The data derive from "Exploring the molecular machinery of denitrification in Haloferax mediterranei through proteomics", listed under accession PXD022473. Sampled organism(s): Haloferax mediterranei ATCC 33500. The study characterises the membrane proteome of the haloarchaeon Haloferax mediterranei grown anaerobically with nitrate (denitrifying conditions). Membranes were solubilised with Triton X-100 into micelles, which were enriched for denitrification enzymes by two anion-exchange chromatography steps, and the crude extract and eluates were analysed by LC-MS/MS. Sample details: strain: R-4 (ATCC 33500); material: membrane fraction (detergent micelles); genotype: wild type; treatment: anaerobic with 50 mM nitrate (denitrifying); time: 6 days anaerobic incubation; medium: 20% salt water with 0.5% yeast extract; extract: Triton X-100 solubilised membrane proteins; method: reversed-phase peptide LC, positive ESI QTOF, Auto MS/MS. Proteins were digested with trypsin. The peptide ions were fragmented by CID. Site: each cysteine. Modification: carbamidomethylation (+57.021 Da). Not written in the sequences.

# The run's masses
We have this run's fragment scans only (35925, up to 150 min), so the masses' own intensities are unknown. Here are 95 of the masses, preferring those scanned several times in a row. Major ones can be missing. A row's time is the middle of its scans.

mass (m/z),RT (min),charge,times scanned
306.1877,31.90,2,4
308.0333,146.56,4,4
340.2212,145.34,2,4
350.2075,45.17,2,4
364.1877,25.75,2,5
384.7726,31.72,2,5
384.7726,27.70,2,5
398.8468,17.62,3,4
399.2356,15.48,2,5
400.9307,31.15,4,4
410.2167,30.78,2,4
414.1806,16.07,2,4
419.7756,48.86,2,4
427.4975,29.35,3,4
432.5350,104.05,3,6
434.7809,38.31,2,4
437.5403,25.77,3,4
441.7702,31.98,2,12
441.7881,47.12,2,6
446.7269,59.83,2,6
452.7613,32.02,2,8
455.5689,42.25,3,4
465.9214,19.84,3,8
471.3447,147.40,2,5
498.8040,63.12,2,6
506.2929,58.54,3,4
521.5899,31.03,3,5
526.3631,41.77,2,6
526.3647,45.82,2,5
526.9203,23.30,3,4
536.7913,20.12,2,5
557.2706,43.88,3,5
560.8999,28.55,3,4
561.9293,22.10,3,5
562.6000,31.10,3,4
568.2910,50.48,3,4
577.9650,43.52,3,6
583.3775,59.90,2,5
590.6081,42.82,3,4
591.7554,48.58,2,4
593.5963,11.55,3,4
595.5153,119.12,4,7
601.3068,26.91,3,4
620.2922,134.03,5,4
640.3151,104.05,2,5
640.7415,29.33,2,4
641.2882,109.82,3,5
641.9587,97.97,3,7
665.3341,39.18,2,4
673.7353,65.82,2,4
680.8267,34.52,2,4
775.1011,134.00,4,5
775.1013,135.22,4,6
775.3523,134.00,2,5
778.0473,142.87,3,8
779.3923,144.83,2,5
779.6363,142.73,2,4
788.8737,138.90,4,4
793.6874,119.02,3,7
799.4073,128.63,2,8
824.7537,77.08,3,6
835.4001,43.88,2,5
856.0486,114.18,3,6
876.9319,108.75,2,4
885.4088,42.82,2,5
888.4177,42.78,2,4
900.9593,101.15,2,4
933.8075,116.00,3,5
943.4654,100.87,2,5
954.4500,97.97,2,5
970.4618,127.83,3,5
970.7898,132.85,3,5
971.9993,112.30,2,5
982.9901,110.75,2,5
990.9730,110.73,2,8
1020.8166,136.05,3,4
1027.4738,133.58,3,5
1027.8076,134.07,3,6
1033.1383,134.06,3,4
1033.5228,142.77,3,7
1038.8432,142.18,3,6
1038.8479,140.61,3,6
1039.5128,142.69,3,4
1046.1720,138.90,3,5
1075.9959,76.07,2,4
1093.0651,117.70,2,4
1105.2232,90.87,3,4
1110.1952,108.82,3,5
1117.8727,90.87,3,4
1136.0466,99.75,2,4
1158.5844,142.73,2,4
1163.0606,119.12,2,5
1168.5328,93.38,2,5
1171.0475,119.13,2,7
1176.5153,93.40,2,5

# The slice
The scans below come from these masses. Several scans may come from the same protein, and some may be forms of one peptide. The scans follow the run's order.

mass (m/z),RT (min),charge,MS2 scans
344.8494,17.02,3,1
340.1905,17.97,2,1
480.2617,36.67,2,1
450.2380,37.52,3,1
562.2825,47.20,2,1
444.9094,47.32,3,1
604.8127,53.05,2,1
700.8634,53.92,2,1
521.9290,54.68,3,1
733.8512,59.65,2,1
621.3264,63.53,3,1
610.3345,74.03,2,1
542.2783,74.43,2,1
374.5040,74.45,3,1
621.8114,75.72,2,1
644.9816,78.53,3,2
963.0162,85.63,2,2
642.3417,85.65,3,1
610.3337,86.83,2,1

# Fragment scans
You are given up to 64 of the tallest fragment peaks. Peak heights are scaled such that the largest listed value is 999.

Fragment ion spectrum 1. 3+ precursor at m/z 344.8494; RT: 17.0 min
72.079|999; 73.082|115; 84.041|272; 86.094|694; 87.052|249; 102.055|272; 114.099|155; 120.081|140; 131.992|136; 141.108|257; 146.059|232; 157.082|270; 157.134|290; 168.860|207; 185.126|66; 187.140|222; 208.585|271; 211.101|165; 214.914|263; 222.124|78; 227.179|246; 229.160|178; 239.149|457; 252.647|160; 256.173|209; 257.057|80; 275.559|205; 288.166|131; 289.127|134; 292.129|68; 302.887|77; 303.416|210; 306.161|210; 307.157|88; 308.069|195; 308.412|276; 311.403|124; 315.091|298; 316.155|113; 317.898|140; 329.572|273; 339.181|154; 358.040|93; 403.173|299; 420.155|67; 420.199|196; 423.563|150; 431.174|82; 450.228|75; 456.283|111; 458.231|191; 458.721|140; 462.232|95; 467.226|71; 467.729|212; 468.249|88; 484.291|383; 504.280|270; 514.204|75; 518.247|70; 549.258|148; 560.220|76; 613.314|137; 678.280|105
First choice: VRVEENMR, 98%
Source protein: Diadenylate cyclase (dacZ, I3R5F0)
Assignments: immonium V = 72.079 | b2-NH3 = 239.149 | b4 = 484.291 | y3-NH3 = 403.173 | immonium E = 102.055 | y2 = 306.161 | b2 = 256.173 | y3 = 420.199 | y7-H2O 2+ = 458.231 | b2-NH3 2+ = 120.081 | y7-NH3 2+ = 458.721 | b5 = 613.314 | y2-NH3 = 289.127 | immonium V isotope = 73.082 | y5 = 678.280 | y7 2+ = 467.226

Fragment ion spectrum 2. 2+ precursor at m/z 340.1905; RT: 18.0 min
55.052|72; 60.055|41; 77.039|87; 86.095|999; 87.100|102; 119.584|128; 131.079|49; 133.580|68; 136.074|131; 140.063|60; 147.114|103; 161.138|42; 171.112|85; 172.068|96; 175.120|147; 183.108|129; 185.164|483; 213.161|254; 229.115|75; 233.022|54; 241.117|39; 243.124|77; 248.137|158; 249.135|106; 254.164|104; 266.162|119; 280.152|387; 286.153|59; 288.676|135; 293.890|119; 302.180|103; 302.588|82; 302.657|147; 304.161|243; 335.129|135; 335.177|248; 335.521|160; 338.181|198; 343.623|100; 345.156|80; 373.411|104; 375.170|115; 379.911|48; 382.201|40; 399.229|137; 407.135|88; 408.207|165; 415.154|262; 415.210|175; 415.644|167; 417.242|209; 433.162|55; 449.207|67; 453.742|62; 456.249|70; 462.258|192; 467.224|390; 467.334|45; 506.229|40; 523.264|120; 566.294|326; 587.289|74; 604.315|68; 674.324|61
First choice: unknown

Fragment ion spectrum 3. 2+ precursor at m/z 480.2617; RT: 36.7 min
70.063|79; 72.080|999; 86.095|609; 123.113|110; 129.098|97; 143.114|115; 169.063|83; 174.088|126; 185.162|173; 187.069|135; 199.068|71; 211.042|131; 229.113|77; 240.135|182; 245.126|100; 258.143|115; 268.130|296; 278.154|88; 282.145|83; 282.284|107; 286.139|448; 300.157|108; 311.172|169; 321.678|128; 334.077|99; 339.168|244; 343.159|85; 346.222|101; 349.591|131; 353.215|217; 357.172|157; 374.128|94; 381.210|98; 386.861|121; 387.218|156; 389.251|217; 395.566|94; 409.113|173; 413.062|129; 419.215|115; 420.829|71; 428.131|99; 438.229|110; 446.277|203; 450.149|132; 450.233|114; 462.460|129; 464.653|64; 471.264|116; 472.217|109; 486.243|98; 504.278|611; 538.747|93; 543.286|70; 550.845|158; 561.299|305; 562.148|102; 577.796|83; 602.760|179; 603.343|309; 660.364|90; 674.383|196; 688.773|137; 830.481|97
First choice: EGVAVDTLR, 99%
Source protein: Methylmalonyl-CoA mutase (sbm, I3R2X8)
Assignments: immonium V = 72.080 | y4 = 504.278 | immonium L/I = 86.095 | b3 = 286.139 | y5 = 603.343 | b3-H2O = 268.130 | b4-H2O = 339.168 | y3 = 389.251 | y6 = 674.383 | b4 = 357.172 | b2 = 187.069 | prec-H2O 2+ = 471.264 | a3 = 258.143 | b5-H2O = 438.229 | y8 = 830.481 | b2-H2O = 169.063

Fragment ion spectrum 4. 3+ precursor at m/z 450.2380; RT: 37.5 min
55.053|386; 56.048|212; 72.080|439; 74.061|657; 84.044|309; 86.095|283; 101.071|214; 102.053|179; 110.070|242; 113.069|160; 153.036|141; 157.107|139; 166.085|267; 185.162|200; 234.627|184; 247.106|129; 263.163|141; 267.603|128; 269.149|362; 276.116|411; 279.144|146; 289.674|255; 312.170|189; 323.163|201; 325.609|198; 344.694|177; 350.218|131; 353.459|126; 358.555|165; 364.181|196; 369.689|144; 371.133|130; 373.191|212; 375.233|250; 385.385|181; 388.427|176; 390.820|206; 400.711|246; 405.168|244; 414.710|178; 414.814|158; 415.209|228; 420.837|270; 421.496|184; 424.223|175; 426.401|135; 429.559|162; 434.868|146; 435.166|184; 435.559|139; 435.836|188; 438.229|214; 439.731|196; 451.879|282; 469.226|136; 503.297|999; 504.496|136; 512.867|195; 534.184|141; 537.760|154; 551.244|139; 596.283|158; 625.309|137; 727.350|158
First choice: VIHFM[Oxidation]TTQTVR, 80%
Source protein: Uncharacterized protein (HFX_6434, I3RBE3), if the peptide is right
Assignments: y4 = 503.297 | immonium T = 74.061 | immonium V = 72.080 | immonium Q-NH3 = 84.044 | immonium L/I = 86.095 | y3 = 375.233 | immonium H = 110.070 | immonium Q = 101.071 | b6 2+ = 373.191 | a2 = 185.162 | b6-H2O 2+ = 364.181 | b7-H2O 2+ = 414.710 | b6-H2O = 727.350 | y1-H2O = 157.107 | y10 2+ = 625.309 | b3 = 350.218

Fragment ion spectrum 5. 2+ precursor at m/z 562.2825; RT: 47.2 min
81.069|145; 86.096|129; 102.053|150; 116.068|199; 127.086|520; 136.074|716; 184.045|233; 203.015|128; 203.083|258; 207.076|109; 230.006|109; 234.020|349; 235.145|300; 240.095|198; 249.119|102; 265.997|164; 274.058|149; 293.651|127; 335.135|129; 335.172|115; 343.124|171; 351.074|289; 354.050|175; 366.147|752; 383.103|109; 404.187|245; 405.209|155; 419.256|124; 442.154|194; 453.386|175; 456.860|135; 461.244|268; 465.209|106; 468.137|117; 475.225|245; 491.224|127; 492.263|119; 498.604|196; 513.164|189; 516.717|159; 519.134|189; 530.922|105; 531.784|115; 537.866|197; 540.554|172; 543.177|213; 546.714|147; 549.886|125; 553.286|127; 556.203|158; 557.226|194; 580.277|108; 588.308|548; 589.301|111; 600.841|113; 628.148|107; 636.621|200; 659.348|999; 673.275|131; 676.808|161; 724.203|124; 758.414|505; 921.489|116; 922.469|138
First choice: AMYVALADNR, 99%
Source protein: Methylmalonyl-CoA mutase (sbm, I3R2X8)
Assignments: y6 = 659.348 | b3 = 366.147 | immonium Y = 136.074 | y5 = 588.308 | y7 = 758.414 | y8 2+ = 461.244 | b2 = 203.083 | y3 = 404.187 | y4 = 475.225 | immonium L/I = 86.096 | y8 = 921.489 | b4 = 465.209

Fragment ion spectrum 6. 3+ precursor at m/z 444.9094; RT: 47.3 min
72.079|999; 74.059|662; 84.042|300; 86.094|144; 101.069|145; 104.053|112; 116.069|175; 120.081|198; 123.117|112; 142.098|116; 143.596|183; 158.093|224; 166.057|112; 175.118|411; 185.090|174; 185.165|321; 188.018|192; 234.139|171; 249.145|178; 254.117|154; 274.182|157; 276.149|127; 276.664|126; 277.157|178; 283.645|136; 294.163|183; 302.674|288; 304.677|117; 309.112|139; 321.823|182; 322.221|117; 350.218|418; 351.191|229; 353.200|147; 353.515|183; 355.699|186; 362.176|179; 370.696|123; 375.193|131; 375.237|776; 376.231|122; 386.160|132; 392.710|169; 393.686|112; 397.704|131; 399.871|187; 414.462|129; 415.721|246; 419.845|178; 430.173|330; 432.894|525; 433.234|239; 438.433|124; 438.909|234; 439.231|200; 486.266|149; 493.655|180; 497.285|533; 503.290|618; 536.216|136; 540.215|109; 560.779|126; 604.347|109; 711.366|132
First choice: VIHFMTTQTVR, 99%
Source protein: Uncharacterized protein (HFX_6434, I3RBE3)
Assignments: immonium V = 72.079 | y3 = 375.237 | immonium T = 74.059 | y4 = 503.290 | b4 = 497.285 | b3 = 350.218 | y1 = 175.118 | a2 = 185.165 | y5 2+ = 302.674 | b7 2+ = 415.721 | prec-H2O 3+ = 438.909 | y1-NH3 = 158.093 | prec-NH3 3+ = 439.231 | immonium F = 120.081 | y5-NH3 2+ = 294.163 | b4 2+ = 249.145 | y2 = 274.182 | y4-NH3 = 486.266 | y6 2+ = 353.200 | immonium L/I = 86.094 | b6-H2O = 711.366 | y9 2+ = 560.779 | a3 = 322.221 | immonium M = 104.053 | y5 = 604.347

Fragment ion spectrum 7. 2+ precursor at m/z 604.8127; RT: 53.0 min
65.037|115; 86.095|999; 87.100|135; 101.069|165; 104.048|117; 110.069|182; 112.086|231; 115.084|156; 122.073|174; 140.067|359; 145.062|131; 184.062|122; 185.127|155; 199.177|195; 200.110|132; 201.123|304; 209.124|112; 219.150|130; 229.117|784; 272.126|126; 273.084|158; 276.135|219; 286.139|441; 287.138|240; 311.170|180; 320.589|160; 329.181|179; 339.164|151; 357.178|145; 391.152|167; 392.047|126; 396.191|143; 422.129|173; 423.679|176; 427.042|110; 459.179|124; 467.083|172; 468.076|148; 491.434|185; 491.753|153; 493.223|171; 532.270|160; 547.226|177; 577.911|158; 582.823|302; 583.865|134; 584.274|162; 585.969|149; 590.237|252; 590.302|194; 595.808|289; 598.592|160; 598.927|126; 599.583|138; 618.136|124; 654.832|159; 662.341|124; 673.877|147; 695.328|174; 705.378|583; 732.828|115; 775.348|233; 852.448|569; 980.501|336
First choice: LDGAFVISDSGK, 90%
Source protein: Diadenylate cyclase (dacZ, I3R5F0)
Assignments: immonium L/I = 86.095 | b2 = 229.117 | y7 = 705.378 | y8 = 852.448 | b3 = 286.139 | y10 = 980.501 | a2 = 201.123 | prec-H2O 2+ = 595.808 | GAF internal = 276.135 | a4 = 329.181 | y5 = 493.223 | b4-H2O = 339.164 | b4 = 357.178 | immonium L/I isotope = 87.100

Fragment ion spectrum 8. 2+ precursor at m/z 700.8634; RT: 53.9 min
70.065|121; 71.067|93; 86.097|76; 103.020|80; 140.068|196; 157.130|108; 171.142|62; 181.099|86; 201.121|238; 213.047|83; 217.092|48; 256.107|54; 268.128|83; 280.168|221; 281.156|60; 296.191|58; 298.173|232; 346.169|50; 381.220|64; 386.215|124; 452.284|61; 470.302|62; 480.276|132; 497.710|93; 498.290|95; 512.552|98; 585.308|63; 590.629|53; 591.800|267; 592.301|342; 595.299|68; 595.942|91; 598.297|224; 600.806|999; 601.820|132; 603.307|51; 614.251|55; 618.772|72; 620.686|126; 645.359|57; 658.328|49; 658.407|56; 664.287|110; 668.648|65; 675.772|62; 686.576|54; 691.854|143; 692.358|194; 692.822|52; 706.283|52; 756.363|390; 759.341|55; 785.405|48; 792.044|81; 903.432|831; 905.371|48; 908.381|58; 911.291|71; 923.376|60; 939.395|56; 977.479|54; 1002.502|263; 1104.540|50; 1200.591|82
First choice: LSPTVFGTPDNPR, 99%
Source protein: Uncharacterized protein (HFX_6434, I3RBE3)
Assignments: y11 2+ = 600.806 | y8 = 903.432 | y7 = 756.363 | y11-NH3 2+ = 592.301 | y11-H2O 2+ = 591.800 | y9 = 1002.502 | b2 = 201.121 | b3 = 298.173 | y5 = 598.297 | b3-H2O = 280.168 | prec-NH3 2+ = 692.358 | prec-H2O 2+ = 691.854 | b5-H2O = 480.276 | y3 = 386.215 | immonium P = 70.065 | b5 = 498.290 | y11 = 1200.591 | immonium L/I = 86.097 | b4-H2O = 381.220 | b6 = 645.359 | b8-H2O = 785.405

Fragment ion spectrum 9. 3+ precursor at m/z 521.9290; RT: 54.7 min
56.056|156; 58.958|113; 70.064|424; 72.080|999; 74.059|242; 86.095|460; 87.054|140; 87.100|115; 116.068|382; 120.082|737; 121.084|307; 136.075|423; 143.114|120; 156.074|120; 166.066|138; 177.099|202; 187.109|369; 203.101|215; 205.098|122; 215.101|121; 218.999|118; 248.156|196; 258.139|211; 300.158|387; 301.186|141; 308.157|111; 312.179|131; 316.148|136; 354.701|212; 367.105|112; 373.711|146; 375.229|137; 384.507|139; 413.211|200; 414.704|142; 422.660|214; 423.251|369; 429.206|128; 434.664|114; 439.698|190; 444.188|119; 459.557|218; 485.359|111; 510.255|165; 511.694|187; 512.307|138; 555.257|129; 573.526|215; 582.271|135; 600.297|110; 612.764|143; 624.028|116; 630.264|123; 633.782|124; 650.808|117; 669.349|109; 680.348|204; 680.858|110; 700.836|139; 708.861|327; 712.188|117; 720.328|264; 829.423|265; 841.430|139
First choice: FGGQDVDVYVHVTK, 85%
Source protein: Lipoprotein (HFX_1766, I3R5G1)
Assignments: immonium V = 72.080 | immonium F = 120.082 | immonium Y = 136.075 | y2-NH3 2+ = 116.068 | y7 2+ = 423.251 | y13 2+ = 708.861 | y1 2+ = 74.059 | y12 2+ = 680.348 | a2 = 177.099 | y2 = 248.156 | y6 2+ = 373.711 | b13-NH3 2+ = 700.836 | b2 = 205.098

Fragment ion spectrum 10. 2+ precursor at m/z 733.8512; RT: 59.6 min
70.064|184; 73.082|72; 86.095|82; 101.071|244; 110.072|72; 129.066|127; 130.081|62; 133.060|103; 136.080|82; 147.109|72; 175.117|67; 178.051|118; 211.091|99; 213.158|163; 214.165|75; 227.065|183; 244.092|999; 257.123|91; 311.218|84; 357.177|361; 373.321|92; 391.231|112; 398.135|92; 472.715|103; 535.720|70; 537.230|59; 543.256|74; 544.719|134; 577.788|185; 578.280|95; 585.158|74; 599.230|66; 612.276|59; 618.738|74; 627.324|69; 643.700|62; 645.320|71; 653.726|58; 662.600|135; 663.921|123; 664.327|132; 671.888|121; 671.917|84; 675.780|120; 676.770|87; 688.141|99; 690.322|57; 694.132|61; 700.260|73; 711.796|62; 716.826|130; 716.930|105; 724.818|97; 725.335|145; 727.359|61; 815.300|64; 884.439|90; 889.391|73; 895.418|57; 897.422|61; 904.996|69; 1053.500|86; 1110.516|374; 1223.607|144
First choice: DQIGGTFQNDMLK, 90%
Source protein: Methylmalonyl-CoA mutase (sbm, I3R2X8)
Assignments: b2 = 244.092 | y10 = 1110.516 | b3 = 357.177 | immonium Q = 101.071 | b2-NH3 = 227.065 | prec-NH3 2+ = 725.335 | y11 = 1223.607 | y3 = 391.231 | y9 = 1053.500 | immonium L/I = 86.095 | y7 = 895.418

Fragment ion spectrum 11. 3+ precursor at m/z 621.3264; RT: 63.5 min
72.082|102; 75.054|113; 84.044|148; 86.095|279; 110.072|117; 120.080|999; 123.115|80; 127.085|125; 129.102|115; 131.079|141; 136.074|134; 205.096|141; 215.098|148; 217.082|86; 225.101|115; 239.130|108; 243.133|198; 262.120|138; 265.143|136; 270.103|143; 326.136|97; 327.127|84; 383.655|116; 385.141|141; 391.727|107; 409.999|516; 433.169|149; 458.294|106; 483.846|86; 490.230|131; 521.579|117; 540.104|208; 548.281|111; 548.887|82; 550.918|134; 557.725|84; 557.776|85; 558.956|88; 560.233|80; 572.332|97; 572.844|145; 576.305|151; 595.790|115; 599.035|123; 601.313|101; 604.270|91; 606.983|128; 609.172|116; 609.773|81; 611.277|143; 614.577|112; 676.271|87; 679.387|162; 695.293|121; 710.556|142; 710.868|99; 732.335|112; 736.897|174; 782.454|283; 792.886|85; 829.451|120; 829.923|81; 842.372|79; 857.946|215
Relative to scan 9, the neutral mass is about 298.19 Da heavier. Shared peaks include that scan's b2. Shifted by that mass, divided by the ion's charge: that scan's y12 2+ to 829.451 (y14 2+ here), y13 2+ to 857.946 (y15 2+ here).
First choice: FGGQDVDVYVHVTK[Carbamyl]VR, 75%
Source protein: Lipoprotein (HFX_1766, I3R5G1), if the peptide is right
Assignments: immonium F = 120.080 | y6 = 782.454 | y15 2+ = 857.946 | y12 2+ = 736.897 | y11 2+ = 679.387 | immonium Q-NH3 = 84.044 | b2 = 205.096 | b3 = 262.120 | immonium Y = 136.074 | y14 2+ = 829.451 | immonium H = 110.072 | immonium V = 72.082 | y9 2+ = 572.332 | b6 = 604.270

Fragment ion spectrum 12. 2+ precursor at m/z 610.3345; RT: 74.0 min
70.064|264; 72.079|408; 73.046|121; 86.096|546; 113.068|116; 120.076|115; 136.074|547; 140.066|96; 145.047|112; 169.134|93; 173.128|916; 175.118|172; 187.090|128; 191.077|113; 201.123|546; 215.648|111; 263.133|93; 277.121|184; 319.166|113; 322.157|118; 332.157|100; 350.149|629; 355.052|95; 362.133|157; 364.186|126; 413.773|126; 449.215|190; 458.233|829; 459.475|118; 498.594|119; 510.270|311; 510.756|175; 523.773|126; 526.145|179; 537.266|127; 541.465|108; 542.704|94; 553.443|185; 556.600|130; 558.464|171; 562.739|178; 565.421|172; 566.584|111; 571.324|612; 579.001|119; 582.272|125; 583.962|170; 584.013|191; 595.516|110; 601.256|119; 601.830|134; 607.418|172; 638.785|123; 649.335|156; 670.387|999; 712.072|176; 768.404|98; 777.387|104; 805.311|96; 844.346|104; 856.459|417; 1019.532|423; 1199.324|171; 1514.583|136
First choice: TVYWVLPGER, 90%
Source protein: Uncharacterized protein (HFX_6434, I3RBE3)
Assignments: y6 = 670.387 | a2 = 173.128 | y4 = 458.233 | YW internal = 350.149 | y5 = 571.324 | immonium Y = 136.074 | immonium L/I = 86.096 | b2 = 201.123 | y8 = 1019.532 | y7 = 856.459 | immonium V = 72.079 | y8 2+ = 510.270 | immonium P = 70.064 | VYW internal = 449.215 | y1 = 175.118 | b5 = 649.335 | b3 = 364.186 | YW-CO internal = 322.157

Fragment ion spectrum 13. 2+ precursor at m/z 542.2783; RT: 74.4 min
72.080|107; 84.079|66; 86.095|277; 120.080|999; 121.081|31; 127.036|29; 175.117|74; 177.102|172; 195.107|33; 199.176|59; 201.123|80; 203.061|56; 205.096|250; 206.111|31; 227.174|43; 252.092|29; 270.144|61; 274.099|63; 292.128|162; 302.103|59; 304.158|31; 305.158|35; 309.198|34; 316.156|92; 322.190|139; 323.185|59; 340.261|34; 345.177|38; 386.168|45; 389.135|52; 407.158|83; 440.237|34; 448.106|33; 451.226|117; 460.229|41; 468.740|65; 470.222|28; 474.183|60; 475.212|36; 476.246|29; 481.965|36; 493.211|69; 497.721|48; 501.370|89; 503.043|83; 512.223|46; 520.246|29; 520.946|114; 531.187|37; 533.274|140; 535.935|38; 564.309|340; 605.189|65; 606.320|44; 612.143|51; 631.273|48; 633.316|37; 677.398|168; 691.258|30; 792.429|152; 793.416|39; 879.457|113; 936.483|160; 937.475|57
First choice: FGSDLLEFR, 99%
Source protein: Uncharacterized protein (HFX_6434, I3RBE3)
Assignments: immonium F = 120.080 | y4 = 564.309 | immonium L/I = 86.095 | b2 = 205.096 | a2 = 177.102 | y5 = 677.398 | b3 = 292.128 | y8 = 936.483 | y6 = 792.429 | prec-H2O 2+ = 533.274 | y2 = 322.190 | y3 = 451.226 | y7 = 879.457 | b4 = 407.158 | y1 = 175.117 | y8 2+ = 468.740 | LL internal = 227.174 | y8-NH3 2+ = 460.229 | b6 = 633.316 | y2-NH3 = 305.158 | y7 2+ = 440.237 | b5 = 520.246

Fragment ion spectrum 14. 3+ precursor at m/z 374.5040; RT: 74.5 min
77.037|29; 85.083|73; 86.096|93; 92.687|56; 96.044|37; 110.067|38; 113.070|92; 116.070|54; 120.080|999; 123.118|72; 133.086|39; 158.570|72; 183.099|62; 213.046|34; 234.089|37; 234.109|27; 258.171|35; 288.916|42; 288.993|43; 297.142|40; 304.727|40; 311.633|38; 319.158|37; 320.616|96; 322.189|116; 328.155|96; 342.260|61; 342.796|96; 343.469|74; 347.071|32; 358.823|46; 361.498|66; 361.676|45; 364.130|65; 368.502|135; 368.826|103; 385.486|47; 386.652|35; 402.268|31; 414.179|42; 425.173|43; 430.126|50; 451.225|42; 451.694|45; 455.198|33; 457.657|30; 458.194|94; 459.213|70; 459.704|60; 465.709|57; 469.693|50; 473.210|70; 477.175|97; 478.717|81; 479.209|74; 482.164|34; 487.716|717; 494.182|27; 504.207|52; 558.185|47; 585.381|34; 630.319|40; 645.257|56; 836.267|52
Compared with scan 13, the neutral mass is about 37.95 Da heavier. The peaks in common include that scan's y2 and y3. Moved by the same mass, divided by the ion's charge: scan 13's b5 to 558.185, y7 2+ to 459.213, y8 2+ to 487.716.
First choice: FGSDLLEFR + a calcium ion in place of two protons (+37.947 Da) (site open), 80%
Source protein: Uncharacterized protein (HFX_6434, I3RBE3), if the peptide is right
Assignments: immonium F = 120.080 | y8 2+ = 487.716 | prec-H2O 3+ = 368.502 | y2 = 322.189 | prec-NH3 3+ = 368.826 | immonium L/I = 86.096 | y8-H2O 2+ = 478.717 | y8-NH3 2+ = 479.209 | y7 2+ = 459.213 | b5 = 558.185 | y3 = 451.225

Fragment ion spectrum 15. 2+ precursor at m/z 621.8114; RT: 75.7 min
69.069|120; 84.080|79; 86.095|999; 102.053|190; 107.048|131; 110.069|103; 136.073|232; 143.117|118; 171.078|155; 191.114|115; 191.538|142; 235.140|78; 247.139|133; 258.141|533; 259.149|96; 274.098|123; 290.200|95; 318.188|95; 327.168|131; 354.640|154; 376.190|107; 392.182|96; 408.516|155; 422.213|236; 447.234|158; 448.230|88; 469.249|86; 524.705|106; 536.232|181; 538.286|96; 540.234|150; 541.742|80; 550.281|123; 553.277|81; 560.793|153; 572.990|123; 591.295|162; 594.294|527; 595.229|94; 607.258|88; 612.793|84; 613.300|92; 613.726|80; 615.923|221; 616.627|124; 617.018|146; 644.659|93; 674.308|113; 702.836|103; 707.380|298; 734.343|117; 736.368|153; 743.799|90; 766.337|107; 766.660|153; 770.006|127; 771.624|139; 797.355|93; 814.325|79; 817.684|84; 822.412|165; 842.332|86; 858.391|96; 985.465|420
First choice: SGIYDLFANSR, 99%
Source protein: Diadenylate cyclase (dacZ, I3R5F0)
Assignments: immonium L/I = 86.095 | b3 = 258.141 | y5 = 594.294 | y8 = 985.465 | y6 = 707.380 | immonium Y = 136.073 | b5 = 536.232 | y7 = 822.412 | y4 = 447.234 | y3 = 376.190 | IYD internal = 392.182 | prec-NH3 2+ = 613.300 | prec-H2O 2+ = 612.793

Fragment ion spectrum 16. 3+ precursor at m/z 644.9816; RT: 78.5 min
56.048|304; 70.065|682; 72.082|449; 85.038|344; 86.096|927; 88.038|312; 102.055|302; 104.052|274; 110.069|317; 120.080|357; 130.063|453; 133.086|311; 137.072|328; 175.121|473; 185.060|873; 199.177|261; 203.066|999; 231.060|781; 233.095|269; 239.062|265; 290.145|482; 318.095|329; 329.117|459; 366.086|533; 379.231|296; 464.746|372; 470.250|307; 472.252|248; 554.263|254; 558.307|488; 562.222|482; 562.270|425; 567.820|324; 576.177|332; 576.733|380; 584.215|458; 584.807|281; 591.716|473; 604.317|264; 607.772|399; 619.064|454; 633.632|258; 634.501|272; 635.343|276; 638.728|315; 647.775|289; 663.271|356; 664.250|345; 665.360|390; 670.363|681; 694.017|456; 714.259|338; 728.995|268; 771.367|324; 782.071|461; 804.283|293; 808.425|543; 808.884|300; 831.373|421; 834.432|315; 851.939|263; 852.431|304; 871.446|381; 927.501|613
First choice: DDSGNDAFAIGTVTVHWK, 90%
Source protein: Uncharacterized protein (HFX_0423, I3R1P9)
Assignments: a2 = 203.066 | immonium L/I = 86.096 | b2 = 231.060 | y5 = 670.363 | y8 = 927.501 | y15 2+ = 808.425 | immonium V = 72.082 | y12 2+ = 665.360 | immonium F = 120.080 | b3 = 318.095 | immonium H = 110.069 | a1 = 88.038 | y3 = 470.250 | b8-H2O = 804.283 | y16 2+ = 851.939

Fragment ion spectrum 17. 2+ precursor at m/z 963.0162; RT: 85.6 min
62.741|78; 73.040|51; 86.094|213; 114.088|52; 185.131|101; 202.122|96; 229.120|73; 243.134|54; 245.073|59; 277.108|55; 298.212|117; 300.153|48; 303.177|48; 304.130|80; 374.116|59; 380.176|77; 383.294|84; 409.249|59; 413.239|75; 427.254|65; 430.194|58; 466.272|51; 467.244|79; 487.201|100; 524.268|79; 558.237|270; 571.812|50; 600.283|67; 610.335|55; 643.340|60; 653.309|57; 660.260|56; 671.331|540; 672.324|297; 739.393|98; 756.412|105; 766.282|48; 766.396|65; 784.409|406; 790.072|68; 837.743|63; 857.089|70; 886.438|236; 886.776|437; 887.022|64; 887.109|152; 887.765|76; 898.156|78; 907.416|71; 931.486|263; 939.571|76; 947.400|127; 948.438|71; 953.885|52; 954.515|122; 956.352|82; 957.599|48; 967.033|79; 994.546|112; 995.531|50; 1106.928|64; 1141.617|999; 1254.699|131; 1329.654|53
First choice: LAIDEELPLPTESTIAGR, 90%
Source protein: Uncharacterized protein (HFX_6434, I3RBE3)
Assignments: y11 = 1141.617 | b6 = 671.331 | b7 = 784.409 | y9 = 931.486 | immonium L/I = 86.094 | y12 = 1254.699 | b3 = 298.212 | b9 = 994.546 | a7 = 756.412 | b2 = 185.131 | IDEE internal = 487.201 | b5-H2O = 524.268 | b4 = 413.239 | ID internal = 229.120 | b7-H2O = 766.396 | DEE internal = 374.116 | b6-H2O = 653.309 | EL internal = 243.134 | y3 = 303.177 | AID internal = 300.153

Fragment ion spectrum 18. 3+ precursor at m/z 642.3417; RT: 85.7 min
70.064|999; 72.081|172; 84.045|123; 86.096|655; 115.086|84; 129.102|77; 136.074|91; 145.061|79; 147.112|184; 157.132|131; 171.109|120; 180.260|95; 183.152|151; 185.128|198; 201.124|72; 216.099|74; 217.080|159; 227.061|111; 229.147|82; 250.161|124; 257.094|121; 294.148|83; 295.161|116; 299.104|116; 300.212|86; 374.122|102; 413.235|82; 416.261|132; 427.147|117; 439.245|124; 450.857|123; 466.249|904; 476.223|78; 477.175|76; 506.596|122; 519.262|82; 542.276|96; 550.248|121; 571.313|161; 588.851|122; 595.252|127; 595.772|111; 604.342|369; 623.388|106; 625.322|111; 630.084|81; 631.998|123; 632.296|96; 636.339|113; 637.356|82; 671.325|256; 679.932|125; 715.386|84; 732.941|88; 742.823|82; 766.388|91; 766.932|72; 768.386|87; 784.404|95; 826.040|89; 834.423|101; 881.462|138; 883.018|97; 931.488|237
The same neutral mass as scan 17, in a different charge state and at about the same time. The peaks in common include scan 17's b2, b4, b6, b7 and y9.
First choice: LAIDEELPLPTESTIAGR, 90%
Source protein: Uncharacterized protein (HFX_6434, I3RBE3)
Assignments: immonium P = 70.064 | y9 2+ = 466.249 | immonium L/I = 86.096 | y6 = 604.342 | b6 = 671.325 | y9 = 931.488 | b2 = 185.128 | y11 2+ = 571.313 | ES internal = 217.080 | b8 = 881.462 | y4 = 416.261 | a2 = 157.132 | immonium E-H2O = 84.045 | prec-H2O 3+ = 636.339 | PLPTES internal = 625.322 | y8 = 834.423 | b5 = 542.276 | b7 = 784.404 | b7-H2O = 766.388 | y7-H2O = 715.386 | b4 = 413.235

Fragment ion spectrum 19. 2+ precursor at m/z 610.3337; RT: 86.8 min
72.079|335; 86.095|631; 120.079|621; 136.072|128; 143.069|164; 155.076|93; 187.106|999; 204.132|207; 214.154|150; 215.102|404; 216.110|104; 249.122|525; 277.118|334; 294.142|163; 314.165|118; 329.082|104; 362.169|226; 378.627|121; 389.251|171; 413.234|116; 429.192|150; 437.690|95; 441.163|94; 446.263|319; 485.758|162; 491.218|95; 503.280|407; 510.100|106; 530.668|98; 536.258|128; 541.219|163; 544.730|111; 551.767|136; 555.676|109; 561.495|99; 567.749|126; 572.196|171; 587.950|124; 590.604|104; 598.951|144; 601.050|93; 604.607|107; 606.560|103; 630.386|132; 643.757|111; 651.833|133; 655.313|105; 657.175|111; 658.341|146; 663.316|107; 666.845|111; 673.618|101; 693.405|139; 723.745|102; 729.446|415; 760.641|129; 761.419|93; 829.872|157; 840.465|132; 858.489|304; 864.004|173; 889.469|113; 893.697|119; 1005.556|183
First choice: DVFEVAIELGK, 99%
Source protein: Diadenylate cyclase (dacZ, I3R5F0)
Assignments: a2 = 187.106 | immonium L/I = 86.095 | immonium F = 120.079 | FE-CO internal = 249.122 | y7 = 729.446 | y9 2+ = 503.280 | b2 = 215.102 | immonium V = 72.079 | FE internal = 277.118 | y4 = 446.263 | y8 = 858.489 | b3 = 362.169 | y2 = 204.132 | y9 = 1005.556 | y6 = 630.386 | b4 = 491.218

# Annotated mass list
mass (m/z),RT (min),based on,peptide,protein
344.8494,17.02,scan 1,VRVEENMR,dacZ
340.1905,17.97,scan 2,not assigned,-
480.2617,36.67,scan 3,EGVAVDTLR,sbm
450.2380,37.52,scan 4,VIHFM[Oxidation]TTQTVR (uncertain),"Uncharacterized protein (I3RBE3), if the peptide is right"
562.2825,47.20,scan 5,AMYVALADNR,sbm
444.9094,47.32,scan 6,VIHFMTTQTVR,Uncharacterized protein (I3RBE3)
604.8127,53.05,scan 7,LDGAFVISDSGK,dacZ
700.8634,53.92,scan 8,LSPTVFGTPDNPR,Uncharacterized protein (I3RBE3)
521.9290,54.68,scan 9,FGGQDVDVYVHVTK,Lipoprotein (I3R5G1)
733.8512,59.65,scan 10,DQIGGTFQNDMLK,sbm
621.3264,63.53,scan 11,FGGQDVDVYVHVTK[Carbamyl]VR (uncertain),"Lipoprotein (I3R5G1), if the peptide is right"
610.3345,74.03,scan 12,TVYWVLPGER,Uncharacterized protein (I3RBE3)
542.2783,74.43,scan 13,FGSDLLEFR,Uncharacterized protein (I3RBE3)
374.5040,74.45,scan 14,"FGSDLLEFR, carrying a calcium ion in place of two protons (+37.947 Da) at an undetermined site (uncertain)","Uncharacterized protein (I3RBE3), if the peptide is right"
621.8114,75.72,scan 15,SGIYDLFANSR,dacZ
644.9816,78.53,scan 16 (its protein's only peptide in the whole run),DDSGNDAFAIGTVTVHWK,Uncharacterized protein (I3R1P9) (rests on one peptide)
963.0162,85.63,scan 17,LAIDEELPLPTESTIAGR,Uncharacterized protein (I3RBE3)
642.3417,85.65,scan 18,LAIDEELPLPTESTIAGR,Uncharacterized protein (I3RBE3)
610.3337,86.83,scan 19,DVFEVAIELGK,dacZ

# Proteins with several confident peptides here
- Scans 1, 7, 15 and 19: 4 peptides of Diadenylate cyclase (dacZ, I3R5F0). These scans cover residues 102-120, 128-138 and 192-203 of its 269 residues.
- Scans 3, 5 and 10: 3 peptides of Methylmalonyl-CoA mutase (sbm, I3R2X8). These scans cover residues 139-147, 176-185 and 190-202 of its 566 residues.
- Scans 6, 8, 12, 13, 17 and 18: 5 peptides of Uncharacterized protein (HFX_6434, I3RBE3). These scans cover residues 70-79, 81-102, 268-278 and 284-301 of its 359 residues. Scans 4 and 14 may belong here too.